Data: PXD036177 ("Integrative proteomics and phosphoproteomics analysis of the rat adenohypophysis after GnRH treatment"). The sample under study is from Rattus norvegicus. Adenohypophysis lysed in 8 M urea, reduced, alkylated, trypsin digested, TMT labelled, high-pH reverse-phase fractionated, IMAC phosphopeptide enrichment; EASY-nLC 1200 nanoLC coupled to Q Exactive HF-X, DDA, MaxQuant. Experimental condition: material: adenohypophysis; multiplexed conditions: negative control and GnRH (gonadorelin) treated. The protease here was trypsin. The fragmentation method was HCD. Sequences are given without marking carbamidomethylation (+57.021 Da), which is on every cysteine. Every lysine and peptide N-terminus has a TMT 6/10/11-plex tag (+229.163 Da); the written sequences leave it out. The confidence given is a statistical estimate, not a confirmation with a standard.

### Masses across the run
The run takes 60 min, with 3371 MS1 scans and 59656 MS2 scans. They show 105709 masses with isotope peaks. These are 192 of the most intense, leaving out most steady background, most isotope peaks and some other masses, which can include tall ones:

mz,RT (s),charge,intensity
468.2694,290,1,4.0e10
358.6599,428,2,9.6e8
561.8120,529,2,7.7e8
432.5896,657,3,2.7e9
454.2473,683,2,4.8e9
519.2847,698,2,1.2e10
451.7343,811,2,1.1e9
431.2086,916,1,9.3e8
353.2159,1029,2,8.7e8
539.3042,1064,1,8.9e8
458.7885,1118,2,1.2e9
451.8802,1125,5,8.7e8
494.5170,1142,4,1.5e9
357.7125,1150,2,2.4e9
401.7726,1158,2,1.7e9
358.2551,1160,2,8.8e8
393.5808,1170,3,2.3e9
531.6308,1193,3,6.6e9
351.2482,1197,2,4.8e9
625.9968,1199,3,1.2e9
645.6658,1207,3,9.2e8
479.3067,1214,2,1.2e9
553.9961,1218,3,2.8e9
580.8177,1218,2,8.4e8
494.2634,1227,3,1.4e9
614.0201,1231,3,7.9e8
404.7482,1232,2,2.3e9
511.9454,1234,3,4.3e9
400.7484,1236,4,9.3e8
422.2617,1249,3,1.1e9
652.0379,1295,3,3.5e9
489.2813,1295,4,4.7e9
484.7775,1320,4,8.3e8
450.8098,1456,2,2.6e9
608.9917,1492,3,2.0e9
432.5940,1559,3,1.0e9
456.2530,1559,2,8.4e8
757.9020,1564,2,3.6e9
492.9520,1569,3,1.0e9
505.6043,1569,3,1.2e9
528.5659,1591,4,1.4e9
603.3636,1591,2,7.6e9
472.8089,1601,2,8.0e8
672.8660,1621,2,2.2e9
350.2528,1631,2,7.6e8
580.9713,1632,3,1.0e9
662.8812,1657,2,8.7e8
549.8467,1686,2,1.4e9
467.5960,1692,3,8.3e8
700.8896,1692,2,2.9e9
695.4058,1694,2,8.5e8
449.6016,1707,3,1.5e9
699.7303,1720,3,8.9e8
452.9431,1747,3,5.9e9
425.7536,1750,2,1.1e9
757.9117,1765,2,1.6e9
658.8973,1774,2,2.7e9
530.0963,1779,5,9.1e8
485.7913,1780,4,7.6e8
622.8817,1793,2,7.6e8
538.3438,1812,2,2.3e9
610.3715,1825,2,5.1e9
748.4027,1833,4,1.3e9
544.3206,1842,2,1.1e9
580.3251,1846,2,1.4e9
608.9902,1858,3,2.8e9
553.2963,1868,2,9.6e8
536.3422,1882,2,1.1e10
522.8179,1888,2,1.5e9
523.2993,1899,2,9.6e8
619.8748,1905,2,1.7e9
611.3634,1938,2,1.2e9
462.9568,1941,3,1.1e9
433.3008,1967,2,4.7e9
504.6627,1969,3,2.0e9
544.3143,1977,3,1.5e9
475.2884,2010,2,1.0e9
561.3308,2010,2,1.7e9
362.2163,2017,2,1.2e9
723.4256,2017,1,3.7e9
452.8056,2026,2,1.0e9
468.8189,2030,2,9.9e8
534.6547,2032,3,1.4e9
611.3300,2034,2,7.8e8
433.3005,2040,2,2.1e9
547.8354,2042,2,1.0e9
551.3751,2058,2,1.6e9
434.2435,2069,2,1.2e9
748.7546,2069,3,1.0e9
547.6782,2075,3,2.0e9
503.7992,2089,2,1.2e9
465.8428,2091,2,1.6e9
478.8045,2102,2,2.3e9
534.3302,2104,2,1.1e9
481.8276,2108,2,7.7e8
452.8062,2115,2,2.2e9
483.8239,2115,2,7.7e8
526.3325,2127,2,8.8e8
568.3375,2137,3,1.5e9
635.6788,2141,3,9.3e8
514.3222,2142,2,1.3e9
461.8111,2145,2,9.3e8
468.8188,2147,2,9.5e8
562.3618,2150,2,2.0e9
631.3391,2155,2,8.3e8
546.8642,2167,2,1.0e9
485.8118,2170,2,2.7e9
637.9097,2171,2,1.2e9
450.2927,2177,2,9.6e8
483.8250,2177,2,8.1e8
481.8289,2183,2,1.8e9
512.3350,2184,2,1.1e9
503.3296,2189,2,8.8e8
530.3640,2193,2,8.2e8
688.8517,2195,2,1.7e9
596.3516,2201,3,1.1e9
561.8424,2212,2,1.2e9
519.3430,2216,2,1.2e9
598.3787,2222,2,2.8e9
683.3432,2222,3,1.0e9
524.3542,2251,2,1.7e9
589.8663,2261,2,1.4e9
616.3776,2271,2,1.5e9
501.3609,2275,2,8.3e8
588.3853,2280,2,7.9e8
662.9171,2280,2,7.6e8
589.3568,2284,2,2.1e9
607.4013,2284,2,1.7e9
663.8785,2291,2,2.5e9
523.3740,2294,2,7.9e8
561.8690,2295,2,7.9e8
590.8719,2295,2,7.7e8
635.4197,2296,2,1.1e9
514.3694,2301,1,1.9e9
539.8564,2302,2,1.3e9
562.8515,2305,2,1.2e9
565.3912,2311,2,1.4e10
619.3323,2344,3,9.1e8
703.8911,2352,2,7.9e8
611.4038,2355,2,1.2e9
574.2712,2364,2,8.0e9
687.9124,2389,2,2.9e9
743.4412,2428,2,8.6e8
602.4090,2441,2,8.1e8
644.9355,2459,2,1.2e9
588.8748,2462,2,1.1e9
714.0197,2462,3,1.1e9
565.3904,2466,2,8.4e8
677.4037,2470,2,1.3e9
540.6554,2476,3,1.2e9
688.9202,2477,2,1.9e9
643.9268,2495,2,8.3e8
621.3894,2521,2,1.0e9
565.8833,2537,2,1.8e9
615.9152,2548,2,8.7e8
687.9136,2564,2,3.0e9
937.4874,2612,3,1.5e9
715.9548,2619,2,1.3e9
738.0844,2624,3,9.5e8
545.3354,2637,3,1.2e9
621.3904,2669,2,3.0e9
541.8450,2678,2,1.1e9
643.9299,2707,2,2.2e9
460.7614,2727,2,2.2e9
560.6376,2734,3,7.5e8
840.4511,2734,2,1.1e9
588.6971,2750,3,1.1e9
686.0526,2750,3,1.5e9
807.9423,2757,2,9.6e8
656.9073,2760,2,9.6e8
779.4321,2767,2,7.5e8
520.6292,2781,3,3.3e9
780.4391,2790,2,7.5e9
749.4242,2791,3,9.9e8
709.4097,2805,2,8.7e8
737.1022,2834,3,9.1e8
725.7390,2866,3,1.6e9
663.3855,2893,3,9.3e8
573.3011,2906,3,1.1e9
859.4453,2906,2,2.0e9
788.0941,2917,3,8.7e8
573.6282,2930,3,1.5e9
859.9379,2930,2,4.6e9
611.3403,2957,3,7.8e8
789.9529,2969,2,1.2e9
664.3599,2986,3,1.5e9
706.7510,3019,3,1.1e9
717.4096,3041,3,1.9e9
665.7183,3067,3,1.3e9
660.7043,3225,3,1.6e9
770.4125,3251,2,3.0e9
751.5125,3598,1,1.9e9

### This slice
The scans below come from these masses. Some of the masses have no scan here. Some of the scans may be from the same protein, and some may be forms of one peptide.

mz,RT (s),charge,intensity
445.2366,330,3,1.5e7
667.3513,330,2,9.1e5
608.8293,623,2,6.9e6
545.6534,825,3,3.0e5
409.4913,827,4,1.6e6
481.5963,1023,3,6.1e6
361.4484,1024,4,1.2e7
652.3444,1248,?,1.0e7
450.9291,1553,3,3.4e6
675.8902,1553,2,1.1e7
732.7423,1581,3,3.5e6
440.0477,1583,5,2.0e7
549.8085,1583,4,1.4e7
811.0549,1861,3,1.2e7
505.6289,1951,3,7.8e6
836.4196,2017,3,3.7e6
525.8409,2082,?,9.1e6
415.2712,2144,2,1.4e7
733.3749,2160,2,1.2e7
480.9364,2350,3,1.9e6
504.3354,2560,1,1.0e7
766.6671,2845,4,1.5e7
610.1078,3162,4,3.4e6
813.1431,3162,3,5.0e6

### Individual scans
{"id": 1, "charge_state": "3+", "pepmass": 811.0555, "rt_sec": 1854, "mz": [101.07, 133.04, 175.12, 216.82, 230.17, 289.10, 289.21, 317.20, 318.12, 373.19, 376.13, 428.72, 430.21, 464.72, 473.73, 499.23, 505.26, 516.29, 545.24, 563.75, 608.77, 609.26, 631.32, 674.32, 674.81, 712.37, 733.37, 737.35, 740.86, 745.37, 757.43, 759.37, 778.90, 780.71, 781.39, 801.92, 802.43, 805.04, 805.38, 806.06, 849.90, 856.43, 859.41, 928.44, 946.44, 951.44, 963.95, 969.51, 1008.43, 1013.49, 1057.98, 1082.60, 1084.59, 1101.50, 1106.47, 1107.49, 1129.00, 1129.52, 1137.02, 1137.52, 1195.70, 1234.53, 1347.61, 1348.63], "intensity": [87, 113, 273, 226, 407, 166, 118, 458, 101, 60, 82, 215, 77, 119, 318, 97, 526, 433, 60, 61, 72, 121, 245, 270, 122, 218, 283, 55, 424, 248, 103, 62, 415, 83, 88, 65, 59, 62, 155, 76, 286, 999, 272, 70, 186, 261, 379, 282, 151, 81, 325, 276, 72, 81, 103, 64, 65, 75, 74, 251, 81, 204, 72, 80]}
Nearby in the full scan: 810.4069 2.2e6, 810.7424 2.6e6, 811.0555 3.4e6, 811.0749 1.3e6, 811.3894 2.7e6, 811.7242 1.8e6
Proposed sequence: SPCYVDKDCDLDVACR (99%)
Source protein: Aldehyde dehydrogenase, dimeric NADP-preferring (Aldh3a1, P11883)
Explained peaks:
505.26  y(4)+
317.20  b(1)+
740.86  y(10)++
230.17  whole tag
963.95  b(12)++
1057.98  y(15)++
849.90  b(10)++
733.37  y(6)+
175.12  y(1)+
951.44  b(6)+
712.37  b(8)++
805.38  precursor-NH3+++
1008.43  y(8)+
289.21  a(1)+
133.04  C(cam) immonium
318.12  y(2)-NH3+
1013.49  b(13)++
737.35  b(4)+

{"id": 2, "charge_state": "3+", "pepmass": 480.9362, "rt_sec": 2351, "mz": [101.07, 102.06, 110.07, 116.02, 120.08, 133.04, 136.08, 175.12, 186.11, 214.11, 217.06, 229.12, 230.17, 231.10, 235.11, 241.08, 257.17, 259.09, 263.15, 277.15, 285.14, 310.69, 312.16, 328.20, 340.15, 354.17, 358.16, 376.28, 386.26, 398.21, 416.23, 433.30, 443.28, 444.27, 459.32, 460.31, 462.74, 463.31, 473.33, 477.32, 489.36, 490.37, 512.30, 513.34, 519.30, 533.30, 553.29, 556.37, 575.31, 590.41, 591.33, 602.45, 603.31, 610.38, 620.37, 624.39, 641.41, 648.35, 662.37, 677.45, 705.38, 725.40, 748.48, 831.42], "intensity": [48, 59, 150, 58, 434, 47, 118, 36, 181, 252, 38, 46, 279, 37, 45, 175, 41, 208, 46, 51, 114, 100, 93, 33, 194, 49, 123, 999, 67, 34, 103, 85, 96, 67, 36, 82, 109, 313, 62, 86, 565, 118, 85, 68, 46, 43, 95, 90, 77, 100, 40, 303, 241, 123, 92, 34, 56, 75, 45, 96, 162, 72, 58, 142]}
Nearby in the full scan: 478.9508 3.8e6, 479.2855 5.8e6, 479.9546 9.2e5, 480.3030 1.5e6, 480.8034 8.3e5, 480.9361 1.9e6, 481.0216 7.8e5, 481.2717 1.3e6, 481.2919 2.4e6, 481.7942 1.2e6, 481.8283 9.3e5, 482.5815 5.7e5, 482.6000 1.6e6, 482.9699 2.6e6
Proposed sequence: GVGCLDFSK (99%)
Source protein: Echinoderm microtubule-associated protein-like 4 (Eml4, A0A0G2K2Z0)
Explained peaks:
376.28  y(1)+
120.08  F immonium
463.31  y(2)+
230.17  whole tag
603.31  b(4)+
831.42  b(6)+
610.38  y(3)+
443.28  b(3)+
575.31  a(4)+
725.40  y(4)+
386.26  b(2)+
133.04  C(cam) immonium

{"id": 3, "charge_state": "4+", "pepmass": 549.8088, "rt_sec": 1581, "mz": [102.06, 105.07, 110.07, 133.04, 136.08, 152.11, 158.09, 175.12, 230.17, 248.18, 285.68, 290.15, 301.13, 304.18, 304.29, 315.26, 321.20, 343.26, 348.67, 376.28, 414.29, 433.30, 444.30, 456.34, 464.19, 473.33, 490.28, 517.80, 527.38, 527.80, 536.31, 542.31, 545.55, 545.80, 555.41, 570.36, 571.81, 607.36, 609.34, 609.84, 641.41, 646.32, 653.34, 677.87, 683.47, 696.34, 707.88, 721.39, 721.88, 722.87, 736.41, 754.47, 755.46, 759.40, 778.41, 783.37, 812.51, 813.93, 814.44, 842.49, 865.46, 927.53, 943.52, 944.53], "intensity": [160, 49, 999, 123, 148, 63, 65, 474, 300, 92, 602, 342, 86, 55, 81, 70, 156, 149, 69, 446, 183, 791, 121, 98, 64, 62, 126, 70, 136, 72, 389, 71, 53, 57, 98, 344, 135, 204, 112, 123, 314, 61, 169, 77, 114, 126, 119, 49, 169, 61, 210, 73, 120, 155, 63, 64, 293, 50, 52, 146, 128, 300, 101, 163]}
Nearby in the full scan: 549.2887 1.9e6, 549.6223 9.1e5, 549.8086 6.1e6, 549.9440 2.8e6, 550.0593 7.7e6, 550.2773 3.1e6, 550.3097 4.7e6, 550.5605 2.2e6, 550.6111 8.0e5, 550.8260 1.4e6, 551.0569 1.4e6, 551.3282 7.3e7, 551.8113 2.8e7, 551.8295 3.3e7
Proposed sequence: ALLNNSHYYHLAHGK (99%)
Source protein: Dihydrolipoyl dehydrogenase, mitochondrial (Dld, Q6P6R2)
Explained peaks:
110.07  H immonium
433.30  y(2)+
285.68  y(3)++
376.28  y(1)+
570.36  y(3)+
641.41  b(4)+
230.17  whole tag
414.29  b(2)+
653.34  b(9)++
721.88  b(10)++
321.20  y(4)++
136.08  Y immonium
842.49  b(6)+
527.38  b(3)+
571.81  b(8)++
490.28  b(7)++
609.84  y(8)++ 13C
755.46  b(5)+
609.34  y(8)++
301.13  HY internal
677.87  y(9)++
754.47  y(5)+
527.80  y(7)++
464.19  HYY internal
778.41  b(11)++
545.80  precursor-NH3++++ 13C
545.55  precursor-NH3++++
813.93  b(12)++
721.39  y(10)++

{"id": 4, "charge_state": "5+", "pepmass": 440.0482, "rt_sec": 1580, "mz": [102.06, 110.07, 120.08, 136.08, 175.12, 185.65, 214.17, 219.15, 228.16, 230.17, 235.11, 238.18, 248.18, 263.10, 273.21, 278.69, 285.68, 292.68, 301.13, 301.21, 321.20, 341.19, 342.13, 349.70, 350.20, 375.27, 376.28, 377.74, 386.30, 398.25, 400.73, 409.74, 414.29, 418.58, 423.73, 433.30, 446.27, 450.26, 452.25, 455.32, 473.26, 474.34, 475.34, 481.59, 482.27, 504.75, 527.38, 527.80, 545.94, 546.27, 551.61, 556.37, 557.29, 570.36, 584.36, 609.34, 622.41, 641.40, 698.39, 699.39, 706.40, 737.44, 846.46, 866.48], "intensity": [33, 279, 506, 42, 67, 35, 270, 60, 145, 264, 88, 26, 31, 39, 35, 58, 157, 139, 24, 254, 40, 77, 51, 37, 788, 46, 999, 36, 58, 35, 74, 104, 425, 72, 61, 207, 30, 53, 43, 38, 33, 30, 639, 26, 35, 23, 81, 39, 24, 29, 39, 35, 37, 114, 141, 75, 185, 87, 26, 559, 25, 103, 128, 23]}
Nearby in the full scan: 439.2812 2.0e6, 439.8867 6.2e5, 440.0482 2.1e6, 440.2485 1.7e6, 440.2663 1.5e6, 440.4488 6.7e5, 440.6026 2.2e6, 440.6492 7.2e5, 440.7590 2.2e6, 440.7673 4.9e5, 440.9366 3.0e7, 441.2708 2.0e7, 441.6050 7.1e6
The same neutral mass as scan 3, at another charge and at about the same time. Shared peaks include that scan's b(3)+, y(1)+, y(2)+, y(3)+, y(3)++, y(4)++, y(7)++ and y(8)++.
Proposed sequence: ALLNNSHYYHLAHGK (99%)
Source protein: Dihydrolipoyl dehydrogenase, mitochondrial (Dld, Q6P6R2)
Explained peaks:
376.28  y(1)+
414.29  b(2)+
110.07  H immonium
230.17  whole tag
301.21  b(1)+
433.30  y(2)+
285.68  y(3)++
570.36  y(3)+
527.38  b(3)+
609.34  y(8)++
386.30  a(2)+
452.25  y(9)+++
136.08  Y immonium
321.20  y(4)++
527.80  y(7)++
557.29  y(12)+++
377.74  y(5)++
273.21  a(1)+
446.27  y(6)++

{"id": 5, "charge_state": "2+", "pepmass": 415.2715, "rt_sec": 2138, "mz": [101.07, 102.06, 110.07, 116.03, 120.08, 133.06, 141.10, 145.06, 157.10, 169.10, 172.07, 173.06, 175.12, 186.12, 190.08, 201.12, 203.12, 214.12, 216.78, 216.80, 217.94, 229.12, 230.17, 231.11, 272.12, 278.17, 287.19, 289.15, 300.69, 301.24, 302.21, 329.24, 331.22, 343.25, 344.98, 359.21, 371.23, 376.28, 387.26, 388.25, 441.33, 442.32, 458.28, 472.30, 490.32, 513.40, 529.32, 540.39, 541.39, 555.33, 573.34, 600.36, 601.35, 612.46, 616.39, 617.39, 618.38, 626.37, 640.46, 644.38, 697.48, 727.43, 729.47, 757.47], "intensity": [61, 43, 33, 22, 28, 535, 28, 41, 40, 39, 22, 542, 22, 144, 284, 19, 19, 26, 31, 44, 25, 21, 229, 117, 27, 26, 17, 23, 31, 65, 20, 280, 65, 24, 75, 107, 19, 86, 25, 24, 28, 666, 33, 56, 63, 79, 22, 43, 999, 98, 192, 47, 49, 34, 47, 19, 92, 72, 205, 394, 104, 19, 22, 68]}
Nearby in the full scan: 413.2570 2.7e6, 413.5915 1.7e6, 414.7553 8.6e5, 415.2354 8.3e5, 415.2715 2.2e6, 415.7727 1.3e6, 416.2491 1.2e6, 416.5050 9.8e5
Proposed sequence: LVVVGGG (45%); or IVVVGGG (45%)
Source protein: Ras-related protein R-Ras (Rras, D3Z8L7)
Explained peaks for the first candidate:
541.39  b(3)+
442.32  b(2)+
133.06  y(2)+
190.08  y(3)+
230.17  whole tag
640.46  b(4)+
697.48  b(5)+
513.40  a(3)+
157.10  VG internal
612.46  a(4)+
214.12  VGG internal
343.25  b(1)+
289.15  y(4)+
172.07  y(3)-H2O+

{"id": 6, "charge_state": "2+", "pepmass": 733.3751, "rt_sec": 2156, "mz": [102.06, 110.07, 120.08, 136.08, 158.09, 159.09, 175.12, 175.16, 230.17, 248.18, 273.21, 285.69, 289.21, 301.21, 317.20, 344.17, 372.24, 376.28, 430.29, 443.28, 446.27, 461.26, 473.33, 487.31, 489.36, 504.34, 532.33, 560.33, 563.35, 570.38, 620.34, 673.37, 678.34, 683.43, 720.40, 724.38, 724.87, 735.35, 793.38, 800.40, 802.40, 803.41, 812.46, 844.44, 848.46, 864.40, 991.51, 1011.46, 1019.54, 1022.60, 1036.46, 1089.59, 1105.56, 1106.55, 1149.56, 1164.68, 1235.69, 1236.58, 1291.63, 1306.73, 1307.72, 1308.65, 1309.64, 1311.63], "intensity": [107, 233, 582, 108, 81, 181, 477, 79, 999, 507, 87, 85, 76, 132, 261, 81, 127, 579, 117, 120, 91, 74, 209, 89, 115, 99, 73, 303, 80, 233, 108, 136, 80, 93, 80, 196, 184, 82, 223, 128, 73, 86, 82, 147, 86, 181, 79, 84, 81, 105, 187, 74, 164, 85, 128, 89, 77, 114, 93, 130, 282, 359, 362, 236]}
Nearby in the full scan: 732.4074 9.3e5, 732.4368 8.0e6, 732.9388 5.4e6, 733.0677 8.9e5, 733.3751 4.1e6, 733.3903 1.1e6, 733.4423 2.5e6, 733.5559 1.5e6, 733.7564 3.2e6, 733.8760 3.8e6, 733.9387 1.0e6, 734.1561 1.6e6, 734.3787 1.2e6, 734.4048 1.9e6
Proposed sequence: SLGGEGNFNWR (99%)
Source protein: Dysferlin (Dysf, A0A0G2K7B6)
Explained peaks:
230.17  whole tag
120.08  F immonium
175.12  y(1)+
317.20  b(1)+
793.38  y(6)+
1036.46  y(9)+
724.87  precursor-NH3++
159.09  W immonium
1105.56  b(9)+
844.44  b(7)+
673.37  b(5)+
1149.56  y(10)+
430.29  b(2)+
102.06  E immonium
1291.63  b(10)+
487.31  b(3)+
344.17  y(2)-NH3+
158.09  y(1)-NH3+
991.51  b(8)+
289.21  a(1)+

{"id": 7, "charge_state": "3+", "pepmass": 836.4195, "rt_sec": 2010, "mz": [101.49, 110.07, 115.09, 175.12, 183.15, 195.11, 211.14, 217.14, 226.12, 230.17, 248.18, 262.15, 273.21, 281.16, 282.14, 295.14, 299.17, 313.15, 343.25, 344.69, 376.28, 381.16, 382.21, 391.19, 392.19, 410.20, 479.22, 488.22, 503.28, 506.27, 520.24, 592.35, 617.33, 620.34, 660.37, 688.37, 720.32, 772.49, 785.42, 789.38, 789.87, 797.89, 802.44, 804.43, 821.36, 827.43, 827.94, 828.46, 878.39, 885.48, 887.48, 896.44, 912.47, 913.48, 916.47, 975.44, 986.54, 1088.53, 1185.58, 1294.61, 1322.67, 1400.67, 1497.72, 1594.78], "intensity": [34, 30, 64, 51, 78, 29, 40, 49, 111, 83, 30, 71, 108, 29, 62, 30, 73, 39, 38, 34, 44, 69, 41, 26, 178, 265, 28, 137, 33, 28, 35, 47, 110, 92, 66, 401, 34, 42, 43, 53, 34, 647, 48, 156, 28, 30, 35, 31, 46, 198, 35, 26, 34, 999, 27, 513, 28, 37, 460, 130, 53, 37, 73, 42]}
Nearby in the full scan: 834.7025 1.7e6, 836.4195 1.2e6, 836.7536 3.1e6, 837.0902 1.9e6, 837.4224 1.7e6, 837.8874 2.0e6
Proposed sequence: LCNAPQPPSQPLPGTAEEESR (99%)
Source protein: Echinoderm microtubule-associated protein-like 4 (Eml4, A0A0G2K2Z0)
Explained peaks:
913.48  b(6)+
797.89  y(15)++
975.44  y(9)+
1185.58  y(11)+
688.37  b(4)+
410.20  QPPS internal
885.48  a(6)+
488.22  y(9)++
226.12  PQ internal
617.33  b(3)+
620.34  PPSQPL internal
230.17  whole tag
183.15  PL-CO internal
1497.72  y(14)+
262.15  y(2)+
660.37  a(4)+
282.14  PPS internal
789.38  y(15)-NH3++
1322.67  b(10)+
175.12  y(1)+
878.39  y(8)+
785.42  b(5)+
1594.78  y(15)+
211.14  PL internal
313.15  PSQ internal
343.25  b(1)+
1088.53  y(10)+
1400.67  y(13)+
520.24  y(4)+
720.32  y(6)+
503.28  b(2)+
295.14  PSQ-H2O internal
195.11  PP internal
479.22  y(9)-H2O++
821.36  y(7)+
896.44  b(6)-NH3+
391.19  y(3)+

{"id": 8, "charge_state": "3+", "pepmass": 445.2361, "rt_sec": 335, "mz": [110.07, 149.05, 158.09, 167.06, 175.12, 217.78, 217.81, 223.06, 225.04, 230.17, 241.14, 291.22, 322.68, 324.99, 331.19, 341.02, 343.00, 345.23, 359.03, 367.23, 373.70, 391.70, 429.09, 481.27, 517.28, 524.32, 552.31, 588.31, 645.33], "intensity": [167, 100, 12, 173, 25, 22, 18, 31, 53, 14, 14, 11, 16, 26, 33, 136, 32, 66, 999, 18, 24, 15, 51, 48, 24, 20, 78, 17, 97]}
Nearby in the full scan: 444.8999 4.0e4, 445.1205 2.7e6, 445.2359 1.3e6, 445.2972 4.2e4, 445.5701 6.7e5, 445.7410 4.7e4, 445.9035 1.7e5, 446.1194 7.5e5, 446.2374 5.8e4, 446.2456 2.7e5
Proposed sequence: HNAHGAGN(deam)GLR (98%)
Source protein: Protein phosphatase 1B (Ppm1b, P35815)
Explained peaks:
110.07  H immonium
645.33  y(7)+
552.31  b(3)+
345.23  y(3)+
481.27  b(2)+
175.12  y(1)+
373.70  b(5)++
517.28  y(5)+
524.32  a(3)+
367.23  b(1)+
588.31  y(6)+
391.70  y(8)++
241.14  b(2)++
230.17  whole tag
158.09  y(1)-NH3+

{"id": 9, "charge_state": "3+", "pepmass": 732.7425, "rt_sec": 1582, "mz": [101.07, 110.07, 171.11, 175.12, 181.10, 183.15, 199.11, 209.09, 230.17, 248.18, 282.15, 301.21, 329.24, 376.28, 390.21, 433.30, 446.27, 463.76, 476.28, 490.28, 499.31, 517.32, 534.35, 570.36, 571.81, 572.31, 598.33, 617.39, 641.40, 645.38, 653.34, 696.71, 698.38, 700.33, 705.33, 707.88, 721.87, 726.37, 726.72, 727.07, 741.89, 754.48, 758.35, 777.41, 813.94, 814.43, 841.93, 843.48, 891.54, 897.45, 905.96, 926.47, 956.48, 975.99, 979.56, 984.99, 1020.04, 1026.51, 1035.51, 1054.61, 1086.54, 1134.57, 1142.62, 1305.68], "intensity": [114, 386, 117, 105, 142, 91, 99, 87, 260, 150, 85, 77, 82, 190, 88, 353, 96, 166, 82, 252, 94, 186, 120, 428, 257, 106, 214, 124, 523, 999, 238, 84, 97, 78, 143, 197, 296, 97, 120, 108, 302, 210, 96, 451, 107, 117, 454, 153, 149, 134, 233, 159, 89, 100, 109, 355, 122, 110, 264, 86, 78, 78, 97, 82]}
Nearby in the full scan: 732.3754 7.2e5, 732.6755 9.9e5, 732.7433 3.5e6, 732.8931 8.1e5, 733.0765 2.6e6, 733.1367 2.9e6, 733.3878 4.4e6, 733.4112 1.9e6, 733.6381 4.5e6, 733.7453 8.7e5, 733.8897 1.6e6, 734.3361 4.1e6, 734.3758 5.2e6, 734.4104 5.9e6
Same neutral mass as scan 3, at another charge and at about the same time. The peaks in common include scan 3's b(8)++, b(9)++, b(10)++, b(12)++, y(1)+, y(2)+, y(3)+ and y(5)+.
Proposed sequence: ALLNNSHYYHLAHGK (99%)
Source protein: Dihydrolipoyl dehydrogenase, mitochondrial (Dld, Q6P6R2)
Explained peaks:
641.40  y(4)+
570.36  y(3)+
110.07  H immonium
433.30  y(2)+
721.87  b(10)++
230.17  whole tag
571.81  b(8)++
490.28  b(7)++
653.34  b(9)++
754.48  y(5)+
376.28  y(1)+
891.54  y(6)+
814.43  b(12)++ 13C
979.56  b(7)+
727.07  precursor-NH3+++
813.94  b(12)++
1142.62  b(8)+
446.27  y(6)++
1054.61  y(7)+
1305.68  b(9)+
301.21  b(1)+

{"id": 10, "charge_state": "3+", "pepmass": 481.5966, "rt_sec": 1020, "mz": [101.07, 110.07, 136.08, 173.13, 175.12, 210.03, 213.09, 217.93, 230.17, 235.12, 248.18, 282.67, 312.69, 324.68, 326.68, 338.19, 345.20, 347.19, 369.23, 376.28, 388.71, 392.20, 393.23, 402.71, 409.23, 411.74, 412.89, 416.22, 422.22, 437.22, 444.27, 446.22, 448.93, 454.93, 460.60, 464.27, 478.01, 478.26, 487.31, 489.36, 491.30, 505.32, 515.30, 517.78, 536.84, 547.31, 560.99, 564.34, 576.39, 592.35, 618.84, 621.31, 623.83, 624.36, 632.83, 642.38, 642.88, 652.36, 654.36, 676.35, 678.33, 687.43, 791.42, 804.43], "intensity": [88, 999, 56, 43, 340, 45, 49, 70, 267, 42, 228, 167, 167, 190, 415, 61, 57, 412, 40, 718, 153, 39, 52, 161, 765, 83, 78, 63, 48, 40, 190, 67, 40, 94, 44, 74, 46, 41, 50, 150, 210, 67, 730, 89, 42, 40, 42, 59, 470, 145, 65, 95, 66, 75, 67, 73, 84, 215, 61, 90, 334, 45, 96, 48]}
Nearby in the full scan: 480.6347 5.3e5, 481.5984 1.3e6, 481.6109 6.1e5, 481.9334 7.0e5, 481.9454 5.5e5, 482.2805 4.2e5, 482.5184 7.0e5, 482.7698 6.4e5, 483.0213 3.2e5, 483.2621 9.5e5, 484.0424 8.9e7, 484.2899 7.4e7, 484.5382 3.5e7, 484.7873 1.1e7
Proposed sequence: DVAHLGPDPHR (99%)
Source protein: Dihydropyrimidinase-related protein 2 (Dpysl2, A0A8I6ANE0)
Explained peaks:
110.07  H immonium
409.23  y(3)+
515.30  b(3)+
326.68  b(4)++
175.12  y(1)+
678.33  y(6)+
230.17  whole tag
652.36  b(4)+
444.27  b(2)+
791.42  y(7)+
621.31  y(5)+
517.78  b(8)++
411.74  b(6)++
345.20  b(1)+
487.31  a(3)+
213.09  PD internal
235.12  PH internal
392.20  y(3)-NH3+

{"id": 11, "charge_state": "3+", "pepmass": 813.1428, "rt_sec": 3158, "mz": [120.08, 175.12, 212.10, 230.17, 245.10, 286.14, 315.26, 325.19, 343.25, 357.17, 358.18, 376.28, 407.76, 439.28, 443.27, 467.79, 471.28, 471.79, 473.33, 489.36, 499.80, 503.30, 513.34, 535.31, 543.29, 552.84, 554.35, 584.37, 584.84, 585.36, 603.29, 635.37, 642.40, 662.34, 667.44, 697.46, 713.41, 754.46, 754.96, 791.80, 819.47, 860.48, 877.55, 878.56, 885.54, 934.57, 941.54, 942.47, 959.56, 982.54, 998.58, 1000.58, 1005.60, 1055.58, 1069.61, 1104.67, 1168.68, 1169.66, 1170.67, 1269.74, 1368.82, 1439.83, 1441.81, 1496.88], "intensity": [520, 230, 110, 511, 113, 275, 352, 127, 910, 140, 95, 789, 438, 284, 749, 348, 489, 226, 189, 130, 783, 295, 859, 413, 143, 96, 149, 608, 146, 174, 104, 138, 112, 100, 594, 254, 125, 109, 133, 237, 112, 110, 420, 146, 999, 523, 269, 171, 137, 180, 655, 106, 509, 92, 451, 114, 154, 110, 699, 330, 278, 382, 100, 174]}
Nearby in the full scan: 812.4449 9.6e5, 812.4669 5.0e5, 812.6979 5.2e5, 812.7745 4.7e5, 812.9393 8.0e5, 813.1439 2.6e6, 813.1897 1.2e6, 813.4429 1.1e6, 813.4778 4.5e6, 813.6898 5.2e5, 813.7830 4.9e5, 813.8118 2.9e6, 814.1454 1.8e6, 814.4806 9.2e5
Proposed sequence: IPNIFAIGDVVAGPM(ox)LAHK (99%)
Source protein: Dihydrolipoyl dehydrogenase, mitochondrial (Dld, Q6P6R2)
Explained peaks:
885.54  b(6)+
343.25  b(1)+
513.34  y(2)+
376.28  y(1)+
1170.67  b(9)+
998.58  y(7)+
584.37  y(3)+
667.44  b(4)+
934.57  y(7)-CH4SO+
120.08  F immonium
230.17  whole tag
1005.60  y(8)-CH4SO+
471.28  y(6)++
1069.61  y(8)+
877.55  y(6)-CH4SO+
535.31  y(8)++
1439.83  b(12)+
315.26  a(1)+
1269.74  b(10)+
503.30  y(8)-CH4SO++
439.28  y(6)-CH4SO++
1368.82  b(11)+
286.14  IGD internal
941.54  y(6)+
697.46  y(4)+
1496.88  b(13)+
1168.68  y(9)+
554.35  b(3)+
584.84  y(9)++
543.29  PNIFA internal
325.19  PNI internal
1104.67  y(9)-CH4SO+
245.10  PM(ox) internal
212.10  PN internal
552.84  y(9)-CH4SO++
358.18  PM(ox)L internal

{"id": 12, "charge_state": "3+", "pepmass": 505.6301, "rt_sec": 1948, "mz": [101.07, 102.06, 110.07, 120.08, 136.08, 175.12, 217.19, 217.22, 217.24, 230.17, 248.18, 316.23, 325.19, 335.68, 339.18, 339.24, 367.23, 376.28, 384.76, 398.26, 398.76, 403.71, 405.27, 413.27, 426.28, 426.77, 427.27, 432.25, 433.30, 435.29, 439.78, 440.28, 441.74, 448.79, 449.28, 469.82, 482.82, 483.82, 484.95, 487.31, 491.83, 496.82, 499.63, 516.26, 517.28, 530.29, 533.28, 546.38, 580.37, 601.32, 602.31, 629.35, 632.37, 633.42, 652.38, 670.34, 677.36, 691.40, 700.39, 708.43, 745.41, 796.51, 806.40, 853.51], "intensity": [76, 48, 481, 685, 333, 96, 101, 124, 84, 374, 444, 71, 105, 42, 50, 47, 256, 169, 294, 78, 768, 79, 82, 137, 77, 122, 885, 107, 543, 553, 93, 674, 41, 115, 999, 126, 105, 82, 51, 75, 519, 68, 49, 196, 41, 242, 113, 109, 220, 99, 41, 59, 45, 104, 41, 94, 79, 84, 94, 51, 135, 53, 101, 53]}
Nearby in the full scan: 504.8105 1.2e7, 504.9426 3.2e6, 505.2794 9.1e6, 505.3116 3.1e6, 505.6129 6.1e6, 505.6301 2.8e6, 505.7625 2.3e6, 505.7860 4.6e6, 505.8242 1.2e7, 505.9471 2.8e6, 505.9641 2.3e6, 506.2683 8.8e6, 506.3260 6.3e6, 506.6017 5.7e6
Proposed sequence: WTVEHSLGK (90%)
Source protein: Ubiquinol-cytochrome c reductase complex assembly factor 4 (Uqcc4, D4ACY1)
Explained peaks:
433.30  y(2)+
110.07  H immonium
230.17  whole tag
376.28  y(1)+
745.41  b(4)+
546.38  y(3)+
633.42  y(4)+
499.63  precursor-H2O+++
102.06  E immonium
441.74  b(5)++
Likely also present: GNDIAFHFNPR, charge 3, m/z 506.27; its peaks: y(1)+ 175.12, b(3)+ 516.26, b(4)+ 629.35, y(5)+ 670.34, b(5)+ 700.39

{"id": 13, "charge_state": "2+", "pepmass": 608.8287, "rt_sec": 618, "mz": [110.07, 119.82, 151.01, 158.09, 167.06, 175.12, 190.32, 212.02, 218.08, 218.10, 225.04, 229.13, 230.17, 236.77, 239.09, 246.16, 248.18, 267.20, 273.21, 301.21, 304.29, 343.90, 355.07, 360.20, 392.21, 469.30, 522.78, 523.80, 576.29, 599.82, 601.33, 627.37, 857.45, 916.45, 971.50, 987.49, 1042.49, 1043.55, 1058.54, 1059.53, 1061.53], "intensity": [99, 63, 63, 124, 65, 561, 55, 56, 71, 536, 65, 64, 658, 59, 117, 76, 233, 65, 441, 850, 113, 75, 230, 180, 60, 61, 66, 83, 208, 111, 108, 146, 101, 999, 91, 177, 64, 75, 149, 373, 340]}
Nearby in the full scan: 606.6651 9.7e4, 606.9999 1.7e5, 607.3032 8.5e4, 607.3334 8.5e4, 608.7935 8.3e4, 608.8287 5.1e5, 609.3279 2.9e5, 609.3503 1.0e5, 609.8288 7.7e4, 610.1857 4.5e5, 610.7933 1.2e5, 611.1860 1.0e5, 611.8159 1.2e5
Proposed sequence: APASATENAR (99%)
Source protein: Echinoderm microtubule-associated protein-like 4 (Eml4, A0A0G2K2Z0)
Explained peaks:
916.45  y(9)+
301.21  b(1)+
230.17  whole tag
175.12  y(1)+
273.21  a(1)+
360.20  y(3)+
627.37  b(5)+
158.09  y(1)-NH3+
599.82  precursor-H2O++
857.45  b(7)+
971.50  b(8)+
246.16  y(2)+
229.13  y(2)-NH3+
469.30  b(3)+

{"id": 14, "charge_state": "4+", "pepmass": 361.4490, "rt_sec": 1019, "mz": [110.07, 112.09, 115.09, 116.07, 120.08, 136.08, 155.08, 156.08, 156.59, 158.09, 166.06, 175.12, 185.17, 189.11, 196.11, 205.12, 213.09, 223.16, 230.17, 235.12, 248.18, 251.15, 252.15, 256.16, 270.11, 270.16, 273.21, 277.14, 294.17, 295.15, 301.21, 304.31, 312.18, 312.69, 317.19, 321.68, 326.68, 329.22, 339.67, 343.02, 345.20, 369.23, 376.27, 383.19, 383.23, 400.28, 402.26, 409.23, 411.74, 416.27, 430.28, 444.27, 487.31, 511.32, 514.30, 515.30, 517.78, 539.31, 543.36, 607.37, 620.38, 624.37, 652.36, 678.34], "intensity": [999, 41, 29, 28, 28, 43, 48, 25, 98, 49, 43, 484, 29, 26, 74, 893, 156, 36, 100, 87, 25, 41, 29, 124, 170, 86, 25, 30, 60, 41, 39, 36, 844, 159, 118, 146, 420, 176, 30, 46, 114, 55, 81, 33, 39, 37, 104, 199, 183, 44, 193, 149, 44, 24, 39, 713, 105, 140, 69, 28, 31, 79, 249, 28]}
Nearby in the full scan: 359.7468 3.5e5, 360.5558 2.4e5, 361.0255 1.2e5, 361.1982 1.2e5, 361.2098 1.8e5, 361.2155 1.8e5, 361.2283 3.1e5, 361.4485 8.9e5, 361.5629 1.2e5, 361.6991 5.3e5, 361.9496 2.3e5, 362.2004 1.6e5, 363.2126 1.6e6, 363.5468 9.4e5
Same neutral mass as scan 10, at another charge and at about the same time. Shared peaks include that scan's b(3)+, b(4)+, b(4)++, b(6)++, b(8)++, y(1)+, y(3)+ and y(6)+.
Proposed sequence: DVAHLGPDPHR (99%)
Source protein: Dihydropyrimidinase-related protein 2 (Dpysl2, A0A8I6ANE0)
Explained peaks:
110.07  H immonium
205.12  y(3)++
312.18  y(2)+
515.30  b(3)+
175.12  y(1)+
326.68  b(4)++
652.36  b(4)+
409.23  y(3)+
411.74  b(6)++
270.11  GPD internal
213.09  PD internal
444.27  b(2)+
345.20  b(1)+
517.78  b(8)++
230.17  whole tag
156.59  y(2)++
235.12  PH internal
624.37  a(4)+
294.17  y(2)-H2O+
158.09  y(1)-NH3+
155.08  GP internal
416.27  a(2)+
487.31  a(3)+
295.15  y(2)-NH3+
251.15  HL internal
112.09  R-NH3 immonium
383.23  b(5)++
223.16  HL-CO internal
383.19  LGPD internal
339.67  y(6)++
678.34  y(6)+

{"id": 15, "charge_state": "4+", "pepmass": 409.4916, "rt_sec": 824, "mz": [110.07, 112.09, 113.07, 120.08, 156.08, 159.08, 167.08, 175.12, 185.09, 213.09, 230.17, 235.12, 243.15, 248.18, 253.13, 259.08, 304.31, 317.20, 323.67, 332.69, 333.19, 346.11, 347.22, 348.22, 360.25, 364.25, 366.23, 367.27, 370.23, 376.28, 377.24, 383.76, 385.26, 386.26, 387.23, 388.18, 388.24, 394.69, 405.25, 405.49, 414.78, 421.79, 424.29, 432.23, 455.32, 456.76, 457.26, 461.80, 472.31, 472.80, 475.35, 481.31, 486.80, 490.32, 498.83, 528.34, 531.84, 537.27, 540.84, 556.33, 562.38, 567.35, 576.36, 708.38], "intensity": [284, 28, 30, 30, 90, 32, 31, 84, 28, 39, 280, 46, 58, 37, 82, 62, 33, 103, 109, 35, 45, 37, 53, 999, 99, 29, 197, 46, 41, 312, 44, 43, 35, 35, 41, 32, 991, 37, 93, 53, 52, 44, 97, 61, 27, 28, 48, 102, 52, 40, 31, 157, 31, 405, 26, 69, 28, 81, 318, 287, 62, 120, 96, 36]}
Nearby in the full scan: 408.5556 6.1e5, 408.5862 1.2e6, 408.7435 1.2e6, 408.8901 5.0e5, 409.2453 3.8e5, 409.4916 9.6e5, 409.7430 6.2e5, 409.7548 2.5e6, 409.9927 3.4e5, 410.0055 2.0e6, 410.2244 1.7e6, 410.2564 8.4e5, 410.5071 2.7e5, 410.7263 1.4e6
Proposed sequence: FCHNNKK (99%)
Source protein: Eukaryotic translation initiation factor 5 (Eif5, Q07205)
Explained peaks:
376.28  y(1)+
110.07  H immonium
230.17  whole tag
481.31  y(4)++
424.29  y(3)++
537.27  b(2)+
367.27  y(2)++
377.24  b(1)+
472.80  y(4)-NH3++
394.69  b(4)++
120.08  F immonium

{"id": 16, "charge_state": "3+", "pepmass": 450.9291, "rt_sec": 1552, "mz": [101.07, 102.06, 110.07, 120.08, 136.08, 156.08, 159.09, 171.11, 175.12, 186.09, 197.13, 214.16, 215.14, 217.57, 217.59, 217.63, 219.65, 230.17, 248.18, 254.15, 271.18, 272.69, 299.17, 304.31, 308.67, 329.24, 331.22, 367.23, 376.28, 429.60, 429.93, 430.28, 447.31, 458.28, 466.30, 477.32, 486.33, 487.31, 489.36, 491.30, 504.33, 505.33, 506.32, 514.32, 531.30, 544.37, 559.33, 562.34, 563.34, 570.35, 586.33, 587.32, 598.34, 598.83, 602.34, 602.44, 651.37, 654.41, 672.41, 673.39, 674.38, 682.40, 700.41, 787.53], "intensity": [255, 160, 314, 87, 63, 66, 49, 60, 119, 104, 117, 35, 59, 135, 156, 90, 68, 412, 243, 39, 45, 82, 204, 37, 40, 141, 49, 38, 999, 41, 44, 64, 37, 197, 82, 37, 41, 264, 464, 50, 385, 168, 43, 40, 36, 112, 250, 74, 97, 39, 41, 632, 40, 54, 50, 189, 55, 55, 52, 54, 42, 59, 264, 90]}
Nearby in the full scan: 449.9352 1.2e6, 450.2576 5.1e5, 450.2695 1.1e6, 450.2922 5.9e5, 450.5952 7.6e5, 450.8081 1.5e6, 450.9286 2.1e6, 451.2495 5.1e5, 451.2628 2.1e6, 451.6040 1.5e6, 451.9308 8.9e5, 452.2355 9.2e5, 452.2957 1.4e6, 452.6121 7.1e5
Proposed sequence: VEEIM(ox)QK (99%)
Source protein: Protein phosphatase 1B (Ppm1b, P35815)
Explained peaks:
376.28  y(1)+
587.32  b(3)+
230.17  whole tag
504.33  y(2)+
487.31  y(2)-NH3+
700.41  b(4)+
101.07  Q immonium
559.33  a(3)+
458.28  b(2)+
102.06  E immonium
329.24  b(1)+
430.28  a(2)+
682.40  b(4)-H2O+
651.37  y(3)+
672.41  a(4)+

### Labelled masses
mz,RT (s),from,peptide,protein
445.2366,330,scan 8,HNAHGAGN(deam)GLR,Ppm1b
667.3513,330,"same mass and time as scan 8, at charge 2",HNAHGAGN(deam)GLR,Ppm1b
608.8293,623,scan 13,APASATENAR,Eml4
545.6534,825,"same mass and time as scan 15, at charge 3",FCHNNKK,Eif5
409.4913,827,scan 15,FCHNNKK,Eif5
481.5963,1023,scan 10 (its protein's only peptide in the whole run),DVAHLGPDPHR,Dpysl2 (rests on one peptide)
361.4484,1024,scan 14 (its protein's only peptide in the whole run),DVAHLGPDPHR,Dpysl2 (rests on one peptide)
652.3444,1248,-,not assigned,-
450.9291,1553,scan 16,VEEIM(ox)QK,Ppm1b
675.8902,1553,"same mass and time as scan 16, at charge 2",VEEIM(ox)QK,Ppm1b
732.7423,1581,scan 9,ALLNNSHYYHLAHGK,Dld
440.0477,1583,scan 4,ALLNNSHYYHLAHGK,Dld
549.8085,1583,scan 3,ALLNNSHYYHLAHGK,Dld
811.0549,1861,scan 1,SPCYVDKDCDLDVACR,Aldh3a1
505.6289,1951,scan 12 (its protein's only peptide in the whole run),WTVEHSLGK,Uqcc4 (rests on one peptide)
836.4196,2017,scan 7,LCNAPQPPSQPLPGTAEEESR,Eml4
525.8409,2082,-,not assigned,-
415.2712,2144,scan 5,LVVVGGG (I or L uncertain),Rras
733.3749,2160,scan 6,SLGGEGNFNWR,Dysf
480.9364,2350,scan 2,GVGCLDFSK,Eml4
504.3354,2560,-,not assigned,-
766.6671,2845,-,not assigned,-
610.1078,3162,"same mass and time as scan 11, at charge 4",IPNIFAIGDVVAGPM(ox)LAHK,Dld
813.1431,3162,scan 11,IPNIFAIGDVVAGPM(ox)LAHK,Dld

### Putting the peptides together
- Scans 2, 7 and 13: 3 peptides of Echinoderm microtubule-associated protein-like 4 (Eml4, A0A0G2K2Z0). These scans cover residues 376-384 and 895-925 of its 979 residues.
- Scans 3, 4, 9 and 11: 2 peptides of Dihydrolipoyl dehydrogenase, mitochondrial (Dld, Q6P6R2). These scans cover residues 90-104 and 347-365 of its 509 residues.
- Scans 8 and 16: 2 peptides of Protein phosphatase 1B (Ppm1b, P35815). These scans cover residues 13-23 and 320-326 of its 390 residues.